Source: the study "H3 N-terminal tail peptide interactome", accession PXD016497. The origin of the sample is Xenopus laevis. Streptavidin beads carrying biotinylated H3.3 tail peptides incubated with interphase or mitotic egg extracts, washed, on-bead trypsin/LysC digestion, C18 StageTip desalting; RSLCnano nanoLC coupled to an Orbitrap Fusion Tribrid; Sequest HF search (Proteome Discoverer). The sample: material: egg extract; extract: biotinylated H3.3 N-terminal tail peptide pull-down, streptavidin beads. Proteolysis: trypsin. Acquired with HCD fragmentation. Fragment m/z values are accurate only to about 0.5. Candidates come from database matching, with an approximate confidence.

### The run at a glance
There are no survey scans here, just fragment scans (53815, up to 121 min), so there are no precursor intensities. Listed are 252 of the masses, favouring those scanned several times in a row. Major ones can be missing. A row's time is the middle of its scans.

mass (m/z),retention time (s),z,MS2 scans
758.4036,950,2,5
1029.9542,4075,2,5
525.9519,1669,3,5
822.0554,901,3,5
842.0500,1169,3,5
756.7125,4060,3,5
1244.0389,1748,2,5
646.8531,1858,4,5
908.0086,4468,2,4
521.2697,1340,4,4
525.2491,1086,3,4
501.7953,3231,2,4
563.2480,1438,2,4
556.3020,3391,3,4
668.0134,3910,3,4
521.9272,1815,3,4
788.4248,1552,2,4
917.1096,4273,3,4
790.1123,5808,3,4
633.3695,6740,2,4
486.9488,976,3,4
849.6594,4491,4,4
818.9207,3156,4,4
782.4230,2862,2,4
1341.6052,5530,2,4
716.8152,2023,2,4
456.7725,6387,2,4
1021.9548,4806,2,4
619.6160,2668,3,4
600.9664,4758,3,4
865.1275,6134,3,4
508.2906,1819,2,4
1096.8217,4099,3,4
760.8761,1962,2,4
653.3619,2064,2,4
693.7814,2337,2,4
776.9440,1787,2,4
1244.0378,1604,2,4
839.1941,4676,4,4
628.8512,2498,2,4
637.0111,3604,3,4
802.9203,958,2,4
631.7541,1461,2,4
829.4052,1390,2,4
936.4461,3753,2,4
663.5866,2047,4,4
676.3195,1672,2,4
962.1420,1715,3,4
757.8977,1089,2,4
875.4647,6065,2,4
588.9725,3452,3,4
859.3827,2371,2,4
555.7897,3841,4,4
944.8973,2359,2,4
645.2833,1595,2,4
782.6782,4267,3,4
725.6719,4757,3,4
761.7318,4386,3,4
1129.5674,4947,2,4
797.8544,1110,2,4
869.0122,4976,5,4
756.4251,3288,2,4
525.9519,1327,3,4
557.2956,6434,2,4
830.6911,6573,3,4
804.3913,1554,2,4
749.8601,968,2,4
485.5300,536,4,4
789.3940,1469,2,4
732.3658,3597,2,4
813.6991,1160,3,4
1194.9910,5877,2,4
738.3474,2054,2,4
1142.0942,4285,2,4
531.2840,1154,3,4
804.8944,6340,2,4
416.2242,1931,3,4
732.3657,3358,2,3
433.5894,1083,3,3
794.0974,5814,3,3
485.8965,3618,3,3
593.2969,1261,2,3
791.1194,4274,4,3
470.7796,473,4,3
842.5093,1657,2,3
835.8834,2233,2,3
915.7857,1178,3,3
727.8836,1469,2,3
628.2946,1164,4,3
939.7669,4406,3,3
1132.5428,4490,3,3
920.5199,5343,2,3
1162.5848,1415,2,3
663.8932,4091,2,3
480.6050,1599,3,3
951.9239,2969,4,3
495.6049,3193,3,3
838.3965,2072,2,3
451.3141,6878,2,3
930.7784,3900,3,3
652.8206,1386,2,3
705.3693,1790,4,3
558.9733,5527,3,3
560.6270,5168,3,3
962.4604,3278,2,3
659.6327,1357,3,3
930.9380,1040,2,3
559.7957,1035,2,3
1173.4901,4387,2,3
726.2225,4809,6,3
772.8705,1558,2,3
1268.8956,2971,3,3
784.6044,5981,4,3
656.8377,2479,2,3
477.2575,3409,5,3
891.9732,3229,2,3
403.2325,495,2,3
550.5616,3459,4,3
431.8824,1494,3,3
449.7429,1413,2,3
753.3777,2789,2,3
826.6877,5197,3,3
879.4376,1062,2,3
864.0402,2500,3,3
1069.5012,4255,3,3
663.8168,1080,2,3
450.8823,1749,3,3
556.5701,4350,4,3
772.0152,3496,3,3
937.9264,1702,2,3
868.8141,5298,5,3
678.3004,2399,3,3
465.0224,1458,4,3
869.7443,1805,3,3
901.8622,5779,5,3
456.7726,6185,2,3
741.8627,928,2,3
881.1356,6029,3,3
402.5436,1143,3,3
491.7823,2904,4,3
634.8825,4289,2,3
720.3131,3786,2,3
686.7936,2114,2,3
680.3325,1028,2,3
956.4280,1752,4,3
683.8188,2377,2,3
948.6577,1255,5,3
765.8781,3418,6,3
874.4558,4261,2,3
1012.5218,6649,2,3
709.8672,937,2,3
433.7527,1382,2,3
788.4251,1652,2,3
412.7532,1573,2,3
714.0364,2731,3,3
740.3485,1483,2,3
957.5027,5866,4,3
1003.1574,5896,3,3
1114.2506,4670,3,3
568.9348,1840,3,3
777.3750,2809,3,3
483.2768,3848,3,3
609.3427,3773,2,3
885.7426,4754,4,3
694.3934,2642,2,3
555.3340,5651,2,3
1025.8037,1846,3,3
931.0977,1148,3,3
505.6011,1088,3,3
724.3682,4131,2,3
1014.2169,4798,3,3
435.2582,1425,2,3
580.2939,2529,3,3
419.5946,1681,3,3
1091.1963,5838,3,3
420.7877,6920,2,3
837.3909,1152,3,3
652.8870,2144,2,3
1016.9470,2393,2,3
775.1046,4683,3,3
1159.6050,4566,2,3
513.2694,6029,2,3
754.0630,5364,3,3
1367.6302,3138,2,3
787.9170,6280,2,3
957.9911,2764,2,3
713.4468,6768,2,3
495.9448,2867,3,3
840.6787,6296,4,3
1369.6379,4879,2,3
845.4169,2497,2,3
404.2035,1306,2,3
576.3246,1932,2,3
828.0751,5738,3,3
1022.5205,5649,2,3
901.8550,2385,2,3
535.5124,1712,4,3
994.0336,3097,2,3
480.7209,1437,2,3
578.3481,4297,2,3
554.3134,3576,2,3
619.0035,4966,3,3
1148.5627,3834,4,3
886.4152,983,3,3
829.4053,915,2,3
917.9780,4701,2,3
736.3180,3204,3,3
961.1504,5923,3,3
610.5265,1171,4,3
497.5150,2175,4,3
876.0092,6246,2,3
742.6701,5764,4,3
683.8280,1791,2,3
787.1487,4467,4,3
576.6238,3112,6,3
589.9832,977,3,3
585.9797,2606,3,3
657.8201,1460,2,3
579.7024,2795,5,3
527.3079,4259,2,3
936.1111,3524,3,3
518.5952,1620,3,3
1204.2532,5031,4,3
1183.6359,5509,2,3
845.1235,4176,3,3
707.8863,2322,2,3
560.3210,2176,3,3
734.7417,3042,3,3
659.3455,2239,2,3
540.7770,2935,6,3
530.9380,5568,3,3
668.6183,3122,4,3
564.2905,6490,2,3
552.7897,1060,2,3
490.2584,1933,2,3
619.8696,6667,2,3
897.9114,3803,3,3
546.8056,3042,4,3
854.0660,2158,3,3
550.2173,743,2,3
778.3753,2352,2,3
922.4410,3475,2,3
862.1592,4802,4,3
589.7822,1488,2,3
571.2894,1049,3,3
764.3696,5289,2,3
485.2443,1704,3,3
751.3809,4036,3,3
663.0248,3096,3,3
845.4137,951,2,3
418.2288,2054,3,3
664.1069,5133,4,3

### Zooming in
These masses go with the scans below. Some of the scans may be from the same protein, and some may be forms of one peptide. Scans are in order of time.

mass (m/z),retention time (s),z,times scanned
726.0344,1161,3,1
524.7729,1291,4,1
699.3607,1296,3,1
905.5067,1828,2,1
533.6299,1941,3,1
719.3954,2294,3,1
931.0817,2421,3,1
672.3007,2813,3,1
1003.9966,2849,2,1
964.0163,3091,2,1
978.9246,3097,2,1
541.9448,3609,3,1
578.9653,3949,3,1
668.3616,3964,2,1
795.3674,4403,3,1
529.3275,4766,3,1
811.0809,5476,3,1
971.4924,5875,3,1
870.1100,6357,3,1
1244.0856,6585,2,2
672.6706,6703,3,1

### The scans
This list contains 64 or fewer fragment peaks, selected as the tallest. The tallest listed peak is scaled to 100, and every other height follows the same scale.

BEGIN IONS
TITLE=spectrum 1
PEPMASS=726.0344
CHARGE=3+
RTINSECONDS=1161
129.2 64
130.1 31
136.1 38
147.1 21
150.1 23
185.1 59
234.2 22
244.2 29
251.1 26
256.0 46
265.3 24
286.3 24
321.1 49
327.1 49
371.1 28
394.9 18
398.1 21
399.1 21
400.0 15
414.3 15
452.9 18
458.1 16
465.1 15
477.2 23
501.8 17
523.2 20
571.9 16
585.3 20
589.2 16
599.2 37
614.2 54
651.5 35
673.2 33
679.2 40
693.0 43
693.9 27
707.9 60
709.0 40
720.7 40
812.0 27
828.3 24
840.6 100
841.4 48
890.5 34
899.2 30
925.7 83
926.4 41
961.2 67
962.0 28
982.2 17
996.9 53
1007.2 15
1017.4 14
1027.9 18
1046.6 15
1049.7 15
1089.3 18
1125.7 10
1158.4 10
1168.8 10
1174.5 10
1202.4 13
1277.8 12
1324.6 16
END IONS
Marked peaks: y1 +K 147.1, y2 +P 244.2, y6 585.3, y8 +NE 828.3, y15(2+) 812.0, y16(2+) +G 840.6, y18(2+) +AV 925.7, y19(2+) +A 961.2, y20(2+) +A 996.9, b2 +[Acetyl]-AA 185.1, b3 +A 256.0, b4 +A 327.1, b5 +A 398.1, y1-H2O 129.2, imm(Y) 136.1
Match: [Acetyl]-AAAAAVGGRPTYYGNEGGRAPK, 90%
Protein: a variant or close relative of Heterogeneous nuclear ribonucleoprotein L (hnrnpl.L, A0A1L8F917)

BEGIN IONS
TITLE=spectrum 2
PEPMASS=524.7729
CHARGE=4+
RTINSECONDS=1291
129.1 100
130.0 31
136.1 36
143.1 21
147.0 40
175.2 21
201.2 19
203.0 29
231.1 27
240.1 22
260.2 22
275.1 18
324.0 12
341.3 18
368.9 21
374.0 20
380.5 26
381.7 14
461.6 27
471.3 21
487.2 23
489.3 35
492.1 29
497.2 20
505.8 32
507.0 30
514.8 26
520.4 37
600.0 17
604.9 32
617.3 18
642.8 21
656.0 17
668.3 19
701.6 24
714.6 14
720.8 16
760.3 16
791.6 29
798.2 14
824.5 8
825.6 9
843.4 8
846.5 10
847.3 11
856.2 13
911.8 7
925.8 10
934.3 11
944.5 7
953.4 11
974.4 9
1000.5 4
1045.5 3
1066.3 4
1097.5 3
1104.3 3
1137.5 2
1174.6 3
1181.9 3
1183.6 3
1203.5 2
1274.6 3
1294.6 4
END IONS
Marked peaks: y1 +K 147.0, y3 +GA 275.1, y4 +V 374.0, y6 +MY 668.3, y8 +GV 824.5, y9 +E 953.4, y12(2+) +KTK 656.0, y13(2+) +E 720.8, y15(2+) +AA 791.6, y16(2+) +E 856.2, y17(3+) +T 604.9, b17(2+) 911.8, y1-H2O 129.1, y2-NH3 201.2, b5-H2O 497.2, a5 487.2, p-H2O(4+) 520.4, imm(Y) 136.1
Match: QGVTEAAEKTKEGVMYVGAK, 99%
Protein: Gamma-synuclein (XELAEV_18034947mg, A0A974CET7)

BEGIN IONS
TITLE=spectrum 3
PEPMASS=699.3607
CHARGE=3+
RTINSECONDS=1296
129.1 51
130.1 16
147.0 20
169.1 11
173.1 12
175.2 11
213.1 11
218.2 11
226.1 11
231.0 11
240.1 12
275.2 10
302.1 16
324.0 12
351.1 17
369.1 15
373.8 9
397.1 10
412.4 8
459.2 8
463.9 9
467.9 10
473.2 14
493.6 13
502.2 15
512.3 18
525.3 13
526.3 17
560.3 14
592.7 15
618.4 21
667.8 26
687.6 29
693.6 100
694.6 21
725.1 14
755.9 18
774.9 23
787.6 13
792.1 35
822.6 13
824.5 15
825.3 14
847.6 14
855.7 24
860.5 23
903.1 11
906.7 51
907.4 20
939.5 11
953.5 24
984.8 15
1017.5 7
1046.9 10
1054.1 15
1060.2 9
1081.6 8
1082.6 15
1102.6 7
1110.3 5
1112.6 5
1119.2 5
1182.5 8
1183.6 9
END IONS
The same neutral mass as scan 2, in a different charge state and at about the same time. The peaks in common include that scan's y1, y3, y8 and y9.
Marked peaks: y1 +K 147.0, y2 +A 218.2, y3 +G 275.2, y8 824.5, y9 +E 953.5, y10 +K 1081.6, y11 +T 1182.5, y14(2+) +AEK 755.9, y17(2+) +TEA 906.7, y19(2+) +GV 984.8, y1-H2O 129.1, b2-NH3 169.1, p-H2O(3+) 693.6
Match: QGVTEAAEKTKEGVMYVGAK, 99%
Protein: Gamma-synuclein (XELAEV_18034947mg, A0A974CET7)

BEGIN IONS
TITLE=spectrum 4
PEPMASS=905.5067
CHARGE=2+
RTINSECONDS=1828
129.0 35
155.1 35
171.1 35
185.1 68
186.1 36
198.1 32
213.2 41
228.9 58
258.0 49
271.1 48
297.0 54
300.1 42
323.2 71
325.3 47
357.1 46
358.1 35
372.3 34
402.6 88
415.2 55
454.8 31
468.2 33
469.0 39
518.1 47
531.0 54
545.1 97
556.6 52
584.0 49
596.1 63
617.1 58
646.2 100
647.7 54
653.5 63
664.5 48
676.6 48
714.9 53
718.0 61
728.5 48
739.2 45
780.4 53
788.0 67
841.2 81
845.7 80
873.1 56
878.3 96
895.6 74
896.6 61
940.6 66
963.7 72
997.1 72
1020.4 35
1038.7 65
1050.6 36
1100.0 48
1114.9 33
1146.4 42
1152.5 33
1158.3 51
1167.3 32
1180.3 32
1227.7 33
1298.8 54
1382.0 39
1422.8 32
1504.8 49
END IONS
Marked peaks: y10 1227.7, y11 +A 1298.8, b2 +IV 213.2, b3 +S 300.1, b13 1422.8, a2 185.1
Match: IVSLVAQDPDKQQIQK, 60%
Protein: Blastomere cadherin (P33152), if the peptide is right

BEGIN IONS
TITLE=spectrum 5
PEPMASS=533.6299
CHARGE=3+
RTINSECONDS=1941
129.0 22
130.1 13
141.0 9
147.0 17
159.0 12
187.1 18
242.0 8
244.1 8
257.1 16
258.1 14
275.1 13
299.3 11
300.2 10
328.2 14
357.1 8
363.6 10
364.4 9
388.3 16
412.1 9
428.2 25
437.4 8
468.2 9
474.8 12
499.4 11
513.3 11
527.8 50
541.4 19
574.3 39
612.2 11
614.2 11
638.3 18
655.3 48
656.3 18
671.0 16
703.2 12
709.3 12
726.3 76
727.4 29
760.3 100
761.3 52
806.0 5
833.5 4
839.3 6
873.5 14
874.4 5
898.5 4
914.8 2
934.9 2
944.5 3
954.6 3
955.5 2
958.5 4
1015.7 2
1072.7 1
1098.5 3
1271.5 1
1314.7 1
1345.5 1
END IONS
Marked peaks: y1 +K 147.0, y2 +Q 275.1, y3 +L 388.3, y5 +GE 574.3, y6 +E 703.2, y7 +G 760.3, y8 +L 873.5, y8(2+) 437.4, y9 +A 944.5, b3 +KVE 357.1, b4 +A 428.2, b5 +I 541.4, b6 +N 655.3, b6(2+) 328.2, b7 +A 726.3, b7(2+) 363.6, b8 +L 839.3, y1-H2O 129.0, y2-H2O 257.1, b6-NH3 638.3, b7-NH3 709.3, b10(2+) or a5 513.3, p-H2O(3+) 527.8, b6 isotope 656.3, b7 isotope 727.4, y7 isotope 761.3, y8 isotope 874.4
Match: KVEAINALGEGELQK, 99%
Protein: STI1 domain-containing protein (XELAEV_18023555mg, A0A974D4C8)

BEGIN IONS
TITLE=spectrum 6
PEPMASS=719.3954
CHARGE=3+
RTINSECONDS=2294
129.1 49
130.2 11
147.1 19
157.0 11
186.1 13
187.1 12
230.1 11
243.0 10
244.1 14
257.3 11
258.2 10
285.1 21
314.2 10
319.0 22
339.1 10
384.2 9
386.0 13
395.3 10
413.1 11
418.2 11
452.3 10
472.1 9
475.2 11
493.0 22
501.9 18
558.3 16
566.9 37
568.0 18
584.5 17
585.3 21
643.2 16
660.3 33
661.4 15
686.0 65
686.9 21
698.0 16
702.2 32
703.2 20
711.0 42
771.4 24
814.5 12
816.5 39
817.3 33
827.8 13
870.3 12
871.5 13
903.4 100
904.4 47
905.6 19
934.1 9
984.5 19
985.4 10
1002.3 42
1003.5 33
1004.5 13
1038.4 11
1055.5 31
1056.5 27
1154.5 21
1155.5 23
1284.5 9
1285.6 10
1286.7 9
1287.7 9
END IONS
Marked peaks: y1 +K 147.1, y3 +AT 319.0, y4 +V 418.2, y6 +NQ 660.3, y8 +GV 816.5, y9 +S 903.4, y9(2+) 452.3, y10 +V 1002.3, y10(2+) 501.9, y21(3+) 686.0, b2 +TK 230.1, b4(2+) +EQ 244.1, b5 +A 558.3, b7 +NV 771.4, b7(2+) 386.0, b10 +VGG 984.5, b11 +A 1055.5, b12 +V 1154.5, y1-H2O 129.1, y12-NH3 1155.5, b8 or b18(2+) 870.3, y6 isotope 661.4, y9 isotope 904.4, y10 isotope 1003.5
Match: TKEQANVVGGAVVSGVNQVATK, 99%
Protein: Gamma-synuclein (XELAEV_18034947mg, A0A974CET7)

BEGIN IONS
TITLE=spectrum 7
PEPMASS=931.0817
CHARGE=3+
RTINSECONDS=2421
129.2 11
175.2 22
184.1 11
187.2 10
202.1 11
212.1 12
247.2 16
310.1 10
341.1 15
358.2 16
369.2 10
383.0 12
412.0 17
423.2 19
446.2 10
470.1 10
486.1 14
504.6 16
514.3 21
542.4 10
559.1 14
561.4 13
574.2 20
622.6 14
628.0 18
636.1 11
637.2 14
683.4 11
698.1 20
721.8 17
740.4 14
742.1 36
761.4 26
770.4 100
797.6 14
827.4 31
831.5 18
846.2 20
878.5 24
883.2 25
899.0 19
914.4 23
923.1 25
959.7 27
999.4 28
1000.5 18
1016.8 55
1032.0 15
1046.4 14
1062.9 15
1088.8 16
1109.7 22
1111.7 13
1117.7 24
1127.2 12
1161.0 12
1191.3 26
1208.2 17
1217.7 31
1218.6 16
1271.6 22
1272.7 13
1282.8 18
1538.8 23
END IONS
Marked peaks: y1 +R 175.2, y4 +PNK 514.3, y8 827.4, y10 +GD 999.4, y13 +SGQ 1271.6, y15(2+) +GL 721.8, y16 +P 1538.8, y16(2+) 770.4, y20(2+) 1016.8, y21(2+) +W 1109.7, y23(2+) +DT 1217.7, b3 +NDQ 358.2, b5 +DT 574.2, b2-H2O 212.1, b3-NH3 341.1, b6-H2O 742.1, a2 202.1, y10 isotope 1000.5, y13 isotope 1272.7
Match: NDQDTWDYTNPGLSGQGDAAGNPNKR, 90%
Protein: Heterogeneous nuclear ribonucleoprotein L (hnrnpl.L, A0A1L8F917)

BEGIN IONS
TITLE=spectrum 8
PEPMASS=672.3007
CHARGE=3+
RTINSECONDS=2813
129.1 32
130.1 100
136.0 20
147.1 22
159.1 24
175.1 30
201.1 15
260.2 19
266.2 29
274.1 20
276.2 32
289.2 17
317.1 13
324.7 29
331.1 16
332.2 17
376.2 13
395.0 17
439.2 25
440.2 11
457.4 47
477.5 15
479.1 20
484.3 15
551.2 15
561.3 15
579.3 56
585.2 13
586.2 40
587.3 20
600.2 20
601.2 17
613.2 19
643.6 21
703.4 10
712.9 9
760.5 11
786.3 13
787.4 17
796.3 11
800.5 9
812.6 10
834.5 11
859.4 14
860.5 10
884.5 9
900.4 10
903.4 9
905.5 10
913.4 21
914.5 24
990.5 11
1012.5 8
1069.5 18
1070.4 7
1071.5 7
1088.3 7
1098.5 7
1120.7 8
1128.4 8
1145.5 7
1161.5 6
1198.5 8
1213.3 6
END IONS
Marked peaks: no assignments
Match: no reliable match

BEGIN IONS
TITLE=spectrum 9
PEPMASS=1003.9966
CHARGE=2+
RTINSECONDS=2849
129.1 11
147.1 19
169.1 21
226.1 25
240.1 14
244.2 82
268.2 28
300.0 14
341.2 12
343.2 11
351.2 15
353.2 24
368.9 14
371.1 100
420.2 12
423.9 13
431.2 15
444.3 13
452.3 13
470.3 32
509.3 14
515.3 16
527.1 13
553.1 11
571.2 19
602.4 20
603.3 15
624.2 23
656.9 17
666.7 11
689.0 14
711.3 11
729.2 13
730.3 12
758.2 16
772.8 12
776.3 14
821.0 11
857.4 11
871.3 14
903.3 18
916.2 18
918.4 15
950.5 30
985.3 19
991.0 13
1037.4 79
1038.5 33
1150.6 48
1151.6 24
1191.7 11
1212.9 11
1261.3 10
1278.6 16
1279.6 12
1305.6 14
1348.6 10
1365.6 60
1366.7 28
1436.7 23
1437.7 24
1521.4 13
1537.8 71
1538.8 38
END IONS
Marked peaks: y1 +K 147.1, y2 +P 244.2, y4 +SI 444.3, y5 +A 515.3, y6 +S 602.4, y8 +SS 776.3, y10 +SS 950.5, y11 +S 1037.4, y12 +L 1150.6, y13 +Q 1278.6, y14 +S 1365.6, y15 +A 1436.7, y16 +T 1537.8, b3 +DSP 300.0, b4 +A 371.1, b5 +V 470.3, b6 +T 571.2, b8 +AS 729.2, b9 +Q 857.4, y1-H2O 129.1, y2-H2O 226.1, y14-NH3 1348.6, b4-H2O 353.2, b5-H2O 452.3, b7-H2O 624.2, b8-H2O 711.3, a4 343.2, y11 isotope 1038.5, y12 isotope 1151.6, y13 isotope 1279.6, y14 isotope 1366.7, y15 isotope 1437.7, y16 isotope 1538.8
Match: DSPAVTASQLSSSSSSASIPK, 99%
Protein: DNA primase large subunit (prim2.S, A0A1L8G3G3)

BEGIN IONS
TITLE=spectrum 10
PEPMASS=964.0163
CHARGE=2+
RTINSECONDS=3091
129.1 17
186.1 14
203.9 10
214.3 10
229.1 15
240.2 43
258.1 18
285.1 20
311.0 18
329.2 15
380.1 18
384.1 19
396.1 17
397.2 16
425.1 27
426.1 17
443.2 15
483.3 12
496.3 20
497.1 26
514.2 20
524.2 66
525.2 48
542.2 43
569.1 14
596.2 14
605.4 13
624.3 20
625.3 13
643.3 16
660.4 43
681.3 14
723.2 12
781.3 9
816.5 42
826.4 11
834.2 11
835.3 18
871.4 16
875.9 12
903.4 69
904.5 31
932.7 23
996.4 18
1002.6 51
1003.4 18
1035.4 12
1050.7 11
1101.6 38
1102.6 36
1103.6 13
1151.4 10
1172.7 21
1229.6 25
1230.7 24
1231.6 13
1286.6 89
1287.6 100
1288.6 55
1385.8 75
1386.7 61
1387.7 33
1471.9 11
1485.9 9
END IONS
Relative to scan 6, this peptide measures about 229.15 Da lighter. The peaks in common include scan 6's y6, y8, y9 and y10. Moved by the same mass: scan 6's b5 to 329.2 (b3 here), b7 to 542.2 (b5 here), b11 to 826.4 (b9 here).
Marked peaks: y6 660.4, y8 +GV 816.5, y9 +S 903.4, y10 +V 1002.6, y11 +V 1101.6, y12 +A 1172.7, y13 +G 1229.6, y14 +G 1286.6, y15 +V 1385.8, b2 +EQ 258.1, b3 +A 329.2, b4 +N 443.2, b5 +V 542.2, b9 826.4, y1-H2O 129.1, y6-NH3 643.3, b2-H2O 240.2, b3-H2O 311.0, b4-H2O 425.1, b5-H2O 524.2, b6-NH3 624.3, b7-NH3 681.3, a5 514.2, y9 isotope 904.5, y10 isotope 1003.4, y13 isotope 1230.7, y15 isotope 1386.7
Match: EQANVVGGAVVSGVNQVATK, 99%
Protein: Gamma-synuclein (XELAEV_18034947mg, A0A974CET7)

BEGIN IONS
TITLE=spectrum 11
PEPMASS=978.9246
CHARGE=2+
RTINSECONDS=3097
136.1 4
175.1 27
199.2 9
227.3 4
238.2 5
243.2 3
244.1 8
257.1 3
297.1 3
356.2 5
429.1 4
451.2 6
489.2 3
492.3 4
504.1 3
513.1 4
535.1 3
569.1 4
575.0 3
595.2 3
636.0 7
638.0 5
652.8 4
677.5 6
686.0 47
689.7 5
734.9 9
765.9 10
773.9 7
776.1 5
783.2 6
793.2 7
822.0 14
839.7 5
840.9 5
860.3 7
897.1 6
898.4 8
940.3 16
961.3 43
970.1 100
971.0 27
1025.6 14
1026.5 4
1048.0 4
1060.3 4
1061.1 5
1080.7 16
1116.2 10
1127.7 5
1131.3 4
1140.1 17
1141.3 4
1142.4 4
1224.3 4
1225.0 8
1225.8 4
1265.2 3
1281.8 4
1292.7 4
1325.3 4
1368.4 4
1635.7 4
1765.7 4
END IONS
Marked peaks: no assignments
Match: no confident match

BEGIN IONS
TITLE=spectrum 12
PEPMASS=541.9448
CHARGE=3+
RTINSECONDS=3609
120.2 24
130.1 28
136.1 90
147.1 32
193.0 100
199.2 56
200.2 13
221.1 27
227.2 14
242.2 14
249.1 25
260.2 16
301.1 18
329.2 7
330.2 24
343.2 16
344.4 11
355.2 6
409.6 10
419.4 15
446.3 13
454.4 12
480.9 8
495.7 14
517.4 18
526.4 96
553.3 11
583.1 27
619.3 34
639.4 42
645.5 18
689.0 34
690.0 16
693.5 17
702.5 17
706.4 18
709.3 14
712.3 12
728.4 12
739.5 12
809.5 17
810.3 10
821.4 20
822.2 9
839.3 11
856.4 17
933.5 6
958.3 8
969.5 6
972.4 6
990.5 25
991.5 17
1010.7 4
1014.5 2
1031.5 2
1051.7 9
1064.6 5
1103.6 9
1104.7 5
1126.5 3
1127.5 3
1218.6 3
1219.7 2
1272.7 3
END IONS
Marked peaks: y1 +K 147.1, y2 +L 260.2, y3 +W 446.3, y7 933.5, y8 +G 990.5, y8(2+) 495.7, y9 +I 1103.6, y10 +D 1218.6, y11(2+) +A 645.5, y12(2+) +N 702.5, b2 +GY 221.1, b13(2+) 739.5, y1-NH3 130.1, y2-H2O 242.2, y8-H2O 972.4, y11-NH3 1272.7, y12-H2O(2+) 693.5, a2 193.0, imm(Y) 136.1, y8 isotope 991.5, y9 isotope 1104.7, y10 isotope 1219.7
Match: GYNADIGDKMIWLK, 99%
Protein: NADH dehydrogenase [ubiquinone] 1 alpha subcomplex subunit 10, mitochondrial (ndufa10.S, Q6NTQ9)

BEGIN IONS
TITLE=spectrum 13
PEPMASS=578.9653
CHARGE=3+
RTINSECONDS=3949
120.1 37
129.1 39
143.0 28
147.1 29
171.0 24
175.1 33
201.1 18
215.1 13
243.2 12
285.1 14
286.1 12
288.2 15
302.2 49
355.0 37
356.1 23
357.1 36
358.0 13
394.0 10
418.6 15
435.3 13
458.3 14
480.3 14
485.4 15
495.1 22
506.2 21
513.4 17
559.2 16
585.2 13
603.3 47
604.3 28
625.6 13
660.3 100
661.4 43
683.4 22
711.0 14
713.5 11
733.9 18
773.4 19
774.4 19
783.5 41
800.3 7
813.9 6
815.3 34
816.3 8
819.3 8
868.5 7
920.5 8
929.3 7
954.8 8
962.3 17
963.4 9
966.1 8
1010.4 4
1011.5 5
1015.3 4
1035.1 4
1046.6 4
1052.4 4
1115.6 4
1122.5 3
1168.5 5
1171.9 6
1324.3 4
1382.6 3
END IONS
Marked peaks: y1 +R 175.1, y2 +L 288.2, y3 +F 435.3, y4 +A 506.2, y5 +P 603.3, y5(2+) 302.2, y6 +G 660.3, y7 +L 773.4, y8 +F 920.5, b2 +NK 243.2, b5 +DVQ 585.2, b7 +DD 815.3, b8 +F 962.3, a2 215.1, imm(F) 120.1, y6 isotope 661.4, b7 isotope 816.3, b8 isotope 963.4
Match: NKDVQDDFLGPAFLR, 99%
Protein: LOC100137689 protein (rnf216.L, A9UMN3)

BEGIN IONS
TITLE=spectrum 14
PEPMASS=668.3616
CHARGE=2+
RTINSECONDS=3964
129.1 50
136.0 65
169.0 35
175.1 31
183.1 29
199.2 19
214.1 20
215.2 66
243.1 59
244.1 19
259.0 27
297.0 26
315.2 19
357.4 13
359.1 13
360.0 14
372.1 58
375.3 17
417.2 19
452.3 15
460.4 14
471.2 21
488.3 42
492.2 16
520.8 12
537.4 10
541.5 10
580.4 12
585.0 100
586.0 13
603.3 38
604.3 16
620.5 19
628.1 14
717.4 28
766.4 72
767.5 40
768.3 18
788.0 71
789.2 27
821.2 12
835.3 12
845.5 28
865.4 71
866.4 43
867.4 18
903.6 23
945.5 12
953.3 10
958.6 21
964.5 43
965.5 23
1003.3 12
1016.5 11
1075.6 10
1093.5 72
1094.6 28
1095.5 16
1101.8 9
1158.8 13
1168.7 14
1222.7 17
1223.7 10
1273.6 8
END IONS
Marked peaks: y1 +R 175.1, y3 +SI 375.3, y4 +L 488.3, y5 +D 603.3, y6 +Y 766.4, y7 +V 865.4, y8 +V 964.5, y9 +E 1093.5, y10 +E 1222.7, b2 +IE 243.1, b3 +E 372.1, b4 +V 471.2, y9-H2O 1075.6, a2 215.2, imm(Y) 136.0, y5 isotope 604.3, y6 isotope 767.5, y7 isotope 866.4, y8 isotope 965.5, y9 isotope 1094.6, y10 isotope 1223.7
Match: IEEVVYDLSIR, 99%
Protein: Translin (tsn.L, Q9IAM5)

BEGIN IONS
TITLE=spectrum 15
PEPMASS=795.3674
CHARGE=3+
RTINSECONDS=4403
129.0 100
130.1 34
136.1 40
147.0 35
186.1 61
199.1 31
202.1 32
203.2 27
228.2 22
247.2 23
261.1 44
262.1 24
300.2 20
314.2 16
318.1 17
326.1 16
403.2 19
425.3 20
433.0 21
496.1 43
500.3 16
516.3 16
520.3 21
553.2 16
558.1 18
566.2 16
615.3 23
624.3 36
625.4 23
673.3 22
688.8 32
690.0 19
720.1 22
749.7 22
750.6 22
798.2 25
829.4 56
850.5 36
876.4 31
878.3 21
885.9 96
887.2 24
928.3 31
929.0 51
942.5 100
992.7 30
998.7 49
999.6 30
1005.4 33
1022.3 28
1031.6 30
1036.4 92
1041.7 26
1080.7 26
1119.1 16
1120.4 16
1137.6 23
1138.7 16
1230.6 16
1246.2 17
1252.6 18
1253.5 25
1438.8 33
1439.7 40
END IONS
Marked peaks: y1 +K 147.0, y2 +D 262.1, y3 +Y 425.3, y4 +A 496.1, y5 +K 624.3, y7 +LI 850.5, y10 +DTA 1137.6, y11 +D 1252.6, y12 +W 1438.8, y12(2+) 720.1, y17(2+) 992.7, y18(2+) +S 1036.4, b2 +GA 129.0, b3 +G 186.1, b4 +Q 314.2, b6 +SD 516.3, b10-H2O 928.3, b12-H2O(2+) 615.3, imm(Y) 136.1, y10 isotope 1138.7
Match: GAGQSDDSDIWDDTALIKAYDK, 99%
Protein: LOC398438 protein (LOC398438, Q7ZXB0)

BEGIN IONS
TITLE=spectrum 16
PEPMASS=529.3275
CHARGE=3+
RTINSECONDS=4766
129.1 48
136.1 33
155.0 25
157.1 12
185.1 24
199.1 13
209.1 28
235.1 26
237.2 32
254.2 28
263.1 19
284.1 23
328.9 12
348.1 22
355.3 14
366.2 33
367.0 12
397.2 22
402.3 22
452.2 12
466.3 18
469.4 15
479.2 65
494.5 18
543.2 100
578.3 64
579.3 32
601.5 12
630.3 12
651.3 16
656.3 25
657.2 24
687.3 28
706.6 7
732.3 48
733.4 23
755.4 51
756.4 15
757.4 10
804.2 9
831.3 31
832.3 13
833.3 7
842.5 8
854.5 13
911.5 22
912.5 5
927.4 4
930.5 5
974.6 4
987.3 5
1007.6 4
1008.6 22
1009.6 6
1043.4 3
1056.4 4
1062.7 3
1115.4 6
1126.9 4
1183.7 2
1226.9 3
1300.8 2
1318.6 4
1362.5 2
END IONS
Marked peaks: y5 543.2, y6 +L 656.3, y6(2+) 328.9, y7 +V 755.4, y8 +V 854.5, y9 +G 911.5, y10 +P 1008.6, b2 +HV 237.2, b3 +E 366.2, b4 +L 479.2, b5 +V 578.3, b7 +PG 732.3, b8 +V 831.3, b9 +V 930.5, y1-H2O 129.1, b3-H2O 348.1, a2 209.1, b3 isotope 367.0, b5 isotope 579.3, b7 isotope 733.4, y7 isotope 756.4, b8 isotope 832.3, y10 isotope 1009.6
Match: HVELVPGVVLPSVLK, 99%
Protein: LOC100137689 protein (rnf216.L, A9UMN3)

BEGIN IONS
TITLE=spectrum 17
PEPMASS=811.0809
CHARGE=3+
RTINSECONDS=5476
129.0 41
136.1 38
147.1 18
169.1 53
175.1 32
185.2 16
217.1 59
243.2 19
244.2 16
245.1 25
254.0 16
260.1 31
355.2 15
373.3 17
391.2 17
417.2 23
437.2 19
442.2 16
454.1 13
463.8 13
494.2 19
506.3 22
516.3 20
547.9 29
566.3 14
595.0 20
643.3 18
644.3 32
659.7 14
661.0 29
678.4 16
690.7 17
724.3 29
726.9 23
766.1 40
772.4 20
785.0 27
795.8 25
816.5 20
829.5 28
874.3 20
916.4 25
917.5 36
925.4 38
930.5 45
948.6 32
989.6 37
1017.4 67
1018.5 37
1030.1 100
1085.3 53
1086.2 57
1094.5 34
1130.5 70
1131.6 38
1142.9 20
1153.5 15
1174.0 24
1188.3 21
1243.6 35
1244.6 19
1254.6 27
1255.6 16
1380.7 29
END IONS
Marked peaks: y1 +R 175.1, y3 +LE 417.2, y4 +V 516.3, y6 +GA 644.3, y7 +Q 772.4, y8 +G 829.5, y9 +T 930.5, y10 +S 1017.4, y11 +L 1130.5, y11(2+) 566.3, y12 +L 1243.6, y13 +H 1380.7, y13(2+) 690.7, y18(2+) 948.6, y19(2+) +Y 1030.1, y20(2+) +Q 1094.5, b2 +LM 245.1, b10(2+) 595.0, a2 217.1, imm(Y) 136.1, y10 isotope 1018.5, y11 isotope 1131.6, y12 isotope 1244.6
Match: LMQYSDALEHLLSTGQGAVLER, 99%
Protein: NADH dehydrogenase [ubiquinone] 1 alpha subcomplex subunit 10, mitochondrial (ndufa10.S, Q6NTQ9)

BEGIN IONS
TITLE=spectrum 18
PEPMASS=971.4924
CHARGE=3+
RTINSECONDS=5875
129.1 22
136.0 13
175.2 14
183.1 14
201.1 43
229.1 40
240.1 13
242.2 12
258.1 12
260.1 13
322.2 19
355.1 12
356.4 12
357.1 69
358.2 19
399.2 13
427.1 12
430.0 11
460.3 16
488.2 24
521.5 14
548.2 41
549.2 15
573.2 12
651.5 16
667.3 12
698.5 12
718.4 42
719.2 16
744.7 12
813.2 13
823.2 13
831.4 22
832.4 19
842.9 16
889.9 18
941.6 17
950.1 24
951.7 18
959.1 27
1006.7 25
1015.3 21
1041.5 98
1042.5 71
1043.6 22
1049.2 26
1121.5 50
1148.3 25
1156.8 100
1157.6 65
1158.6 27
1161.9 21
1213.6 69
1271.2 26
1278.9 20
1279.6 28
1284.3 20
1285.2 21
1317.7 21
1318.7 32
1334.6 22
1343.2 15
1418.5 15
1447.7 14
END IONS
Marked peaks: y1 +R 175.2, y2 +F 322.2, y4 +PE 548.2, y6 +GL 718.4, y7 +L 831.4, y9(2+) +PI 521.5, y11 +YL 1317.7, y17(2+) 1006.7, y19(2+) +ND 1121.5, y20(2+) +A 1156.8, y21(2+) +I 1213.6, y22(2+) +M 1278.9, b2 +VE 229.1, b3 +Q 357.1, b4 +M 488.2, b9 1015.3, a2 201.1, y9 or b18(2+) 1041.5, imm(Y) 136.0, b3 isotope 358.2, y4 isotope 549.2, y6 isotope 719.2
Match: VEQMIANDNSLNHEYLPILGLPEFR, 99%
Protein: Aspartate aminotransferase (got1.S, Q7ZTK9)

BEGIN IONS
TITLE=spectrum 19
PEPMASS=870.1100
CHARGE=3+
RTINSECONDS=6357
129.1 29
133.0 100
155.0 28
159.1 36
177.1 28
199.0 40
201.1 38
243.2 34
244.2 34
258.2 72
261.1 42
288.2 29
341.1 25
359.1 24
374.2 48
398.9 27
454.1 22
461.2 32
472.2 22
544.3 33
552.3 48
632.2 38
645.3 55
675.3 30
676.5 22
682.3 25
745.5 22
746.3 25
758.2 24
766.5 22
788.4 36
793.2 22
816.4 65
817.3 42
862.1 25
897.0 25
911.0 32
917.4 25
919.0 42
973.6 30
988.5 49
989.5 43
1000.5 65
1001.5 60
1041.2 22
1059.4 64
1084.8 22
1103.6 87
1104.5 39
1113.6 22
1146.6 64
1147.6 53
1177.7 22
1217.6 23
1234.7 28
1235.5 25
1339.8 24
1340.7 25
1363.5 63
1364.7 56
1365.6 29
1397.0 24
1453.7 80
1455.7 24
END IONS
Marked peaks: y2 +NK 261.1, y3 +L 374.2, y5 +GI 544.3, y6 +M 675.3, y7 +L 788.4, y8 +E 917.4, y10 +AA 1059.4, y11 +S 1146.6, y17(2+) 897.0, b5 632.2, b6 +L 745.5, b7 +A 816.4, b10 +GDD 1103.6, b10(2+) 552.3, b11 +M 1234.7, b12 +E 1363.5, b12(2+) 682.3, b17(2+) 911.0, y2-H2O 243.2, b14-H2O(2+) 766.5, a1 or y1-H2O 129.1, y9 or b9 988.5, y23-H2O(2+) or b11-NH3 1217.6, b7 isotope 817.3, b10 isotope 1104.5, y11 isotope 1147.6, b11 isotope 1235.5, b12 isotope 1364.7
Match: RLFSQLAGDDMEVSAAELMGILNK, 99%
Protein: EF-hand domain-containing protein (capns2.S, A0A974H526)

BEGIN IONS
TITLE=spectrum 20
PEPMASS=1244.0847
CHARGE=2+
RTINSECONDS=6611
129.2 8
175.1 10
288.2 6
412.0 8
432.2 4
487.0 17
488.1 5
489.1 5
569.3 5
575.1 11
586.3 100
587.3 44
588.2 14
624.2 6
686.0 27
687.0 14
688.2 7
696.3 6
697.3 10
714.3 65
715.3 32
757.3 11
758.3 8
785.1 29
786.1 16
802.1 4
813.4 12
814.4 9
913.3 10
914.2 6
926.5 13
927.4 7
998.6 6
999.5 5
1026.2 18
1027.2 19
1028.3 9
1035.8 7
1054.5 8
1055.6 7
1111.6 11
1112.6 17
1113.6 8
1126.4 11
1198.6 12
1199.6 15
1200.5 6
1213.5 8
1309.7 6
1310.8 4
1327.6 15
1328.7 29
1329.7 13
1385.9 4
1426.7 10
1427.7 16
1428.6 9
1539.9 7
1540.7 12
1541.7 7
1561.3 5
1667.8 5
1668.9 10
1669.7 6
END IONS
Marked peaks: no assignments
Match: unknown

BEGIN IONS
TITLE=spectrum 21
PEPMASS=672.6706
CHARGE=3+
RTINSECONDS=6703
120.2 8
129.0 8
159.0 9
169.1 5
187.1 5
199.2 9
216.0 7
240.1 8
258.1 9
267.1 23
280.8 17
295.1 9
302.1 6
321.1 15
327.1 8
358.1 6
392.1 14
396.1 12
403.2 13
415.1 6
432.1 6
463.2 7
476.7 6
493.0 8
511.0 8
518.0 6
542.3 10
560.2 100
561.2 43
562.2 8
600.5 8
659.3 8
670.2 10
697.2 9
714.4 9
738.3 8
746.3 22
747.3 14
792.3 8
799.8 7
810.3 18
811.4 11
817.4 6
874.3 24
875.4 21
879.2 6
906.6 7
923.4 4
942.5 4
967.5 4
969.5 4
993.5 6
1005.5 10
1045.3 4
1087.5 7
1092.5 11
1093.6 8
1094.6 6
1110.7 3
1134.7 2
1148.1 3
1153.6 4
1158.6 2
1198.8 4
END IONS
Marked peaks: y3 +SSK 321.1, y4 +A 392.1, y5 +A 463.2, y6 +P 560.2, y6(2+) 280.8, y7 +V 659.3, y8 +S 746.3, y9 +A 817.4, y10 +G 874.3, y11 +M 1005.5, y12 +S 1092.5, b2 +FF 295.1, b3 +T 396.1, b5 +DW 697.2, b7 +II 923.4, y1-H2O 129.0, y2-H2O 216.0, b6-H2O 792.3, a2 267.1, b6 or y16(2+) 810.3, imm(W) 159.0, y6 isotope 561.2, y8 isotope 747.3, y12 isotope 1093.6
Match: FFTDWIISMGASVPAASSK with an M+1 precursor, 99%
Protein: STI1 domain-containing protein (XELAEV_18023555mg, A0A974D4C8)

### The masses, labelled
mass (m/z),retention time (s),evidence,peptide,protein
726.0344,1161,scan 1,[Acetyl]-AAAAAVGGRPTYYGNEGGRAPK,a variant or close relative of hnrnpl.L
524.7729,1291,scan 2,QGVTEAAEKTKEGVMYVGAK,Gamma-synuclein (A0A974CET7)
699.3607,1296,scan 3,QGVTEAAEKTKEGVMYVGAK,Gamma-synuclein (A0A974CET7)
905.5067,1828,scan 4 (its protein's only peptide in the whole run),IVSLVAQDPDKQQIQK (uncertain),"Blastomere cadherin (P33152), if the peptide is right (rests on one peptide)"
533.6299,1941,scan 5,KVEAINALGEGELQK,STI1 domain-containing protein (A0A974D4C8)
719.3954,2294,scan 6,TKEQANVVGGAVVSGVNQVATK,Gamma-synuclein (A0A974CET7)
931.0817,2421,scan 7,NDQDTWDYTNPGLSGQGDAAGNPNKR,hnrnpl.L
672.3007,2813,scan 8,not assigned,-
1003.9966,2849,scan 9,DSPAVTASQLSSSSSSASIPK,prim2.S
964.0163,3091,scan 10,EQANVVGGAVVSGVNQVATK,Gamma-synuclein (A0A974CET7)
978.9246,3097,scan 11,not assigned,-
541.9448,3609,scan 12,GYNADIGDKMIWLK,ndufa10.S
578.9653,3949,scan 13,NKDVQDDFLGPAFLR,rnf216.L
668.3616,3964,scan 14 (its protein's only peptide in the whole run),IEEVVYDLSIR,tsn.L (rests on one peptide)
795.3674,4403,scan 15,GAGQSDDSDIWDDTALIKAYDK,LOC398438 protein (Q7ZXB0)
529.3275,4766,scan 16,HVELVPGVVLPSVLK,rnf216.L
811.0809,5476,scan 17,LMQYSDALEHLLSTGQGAVLER,ndufa10.S
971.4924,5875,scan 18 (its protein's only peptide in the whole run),VEQMIANDNSLNHEYLPILGLPEFR,got1.S (rests on one peptide)
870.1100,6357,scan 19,RLFSQLAGDDMEVSAAELMGILNK,capns2.S
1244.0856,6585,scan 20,not assigned,-
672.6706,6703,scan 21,FFTDWIISMGASVPAASSK with an M+1 precursor,STI1 domain-containing protein (A0A974D4C8)

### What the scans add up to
- Scans 1 and 7: 2 peptides of Heterogeneous nuclear ribonucleoprotein L (hnrnpl.L, A0A1L8F917) or of its close relatives.
- Scans 2, 3, 6 and 10: 3 peptides of Gamma-synuclein (XELAEV_18034947mg, A0A974CET7). These scans cover residues 24-43 and 59-80 of its 130 residues.
- Scans 5 and 21: 2 peptides of STI1 domain-containing protein (XELAEV_18023555mg, A0A974D4C8). These scans cover residues 30-48 and 116-130 of its 376 residues.
- Scans 12 and 17: 2 peptides of NADH dehydrogenase [ubiquinone] 1 alpha subcomplex subunit 10, mitochondrial (ndufa10.S, Q6NTQ9). These scans cover residues 136-157 and 338-351 of its 351 residues.
- Scans 13 and 16: 2 peptides of LOC100137689 protein (rnf216.L, A9UMN3). These scans cover residues 163-177 and 210-224 of its 865 residues.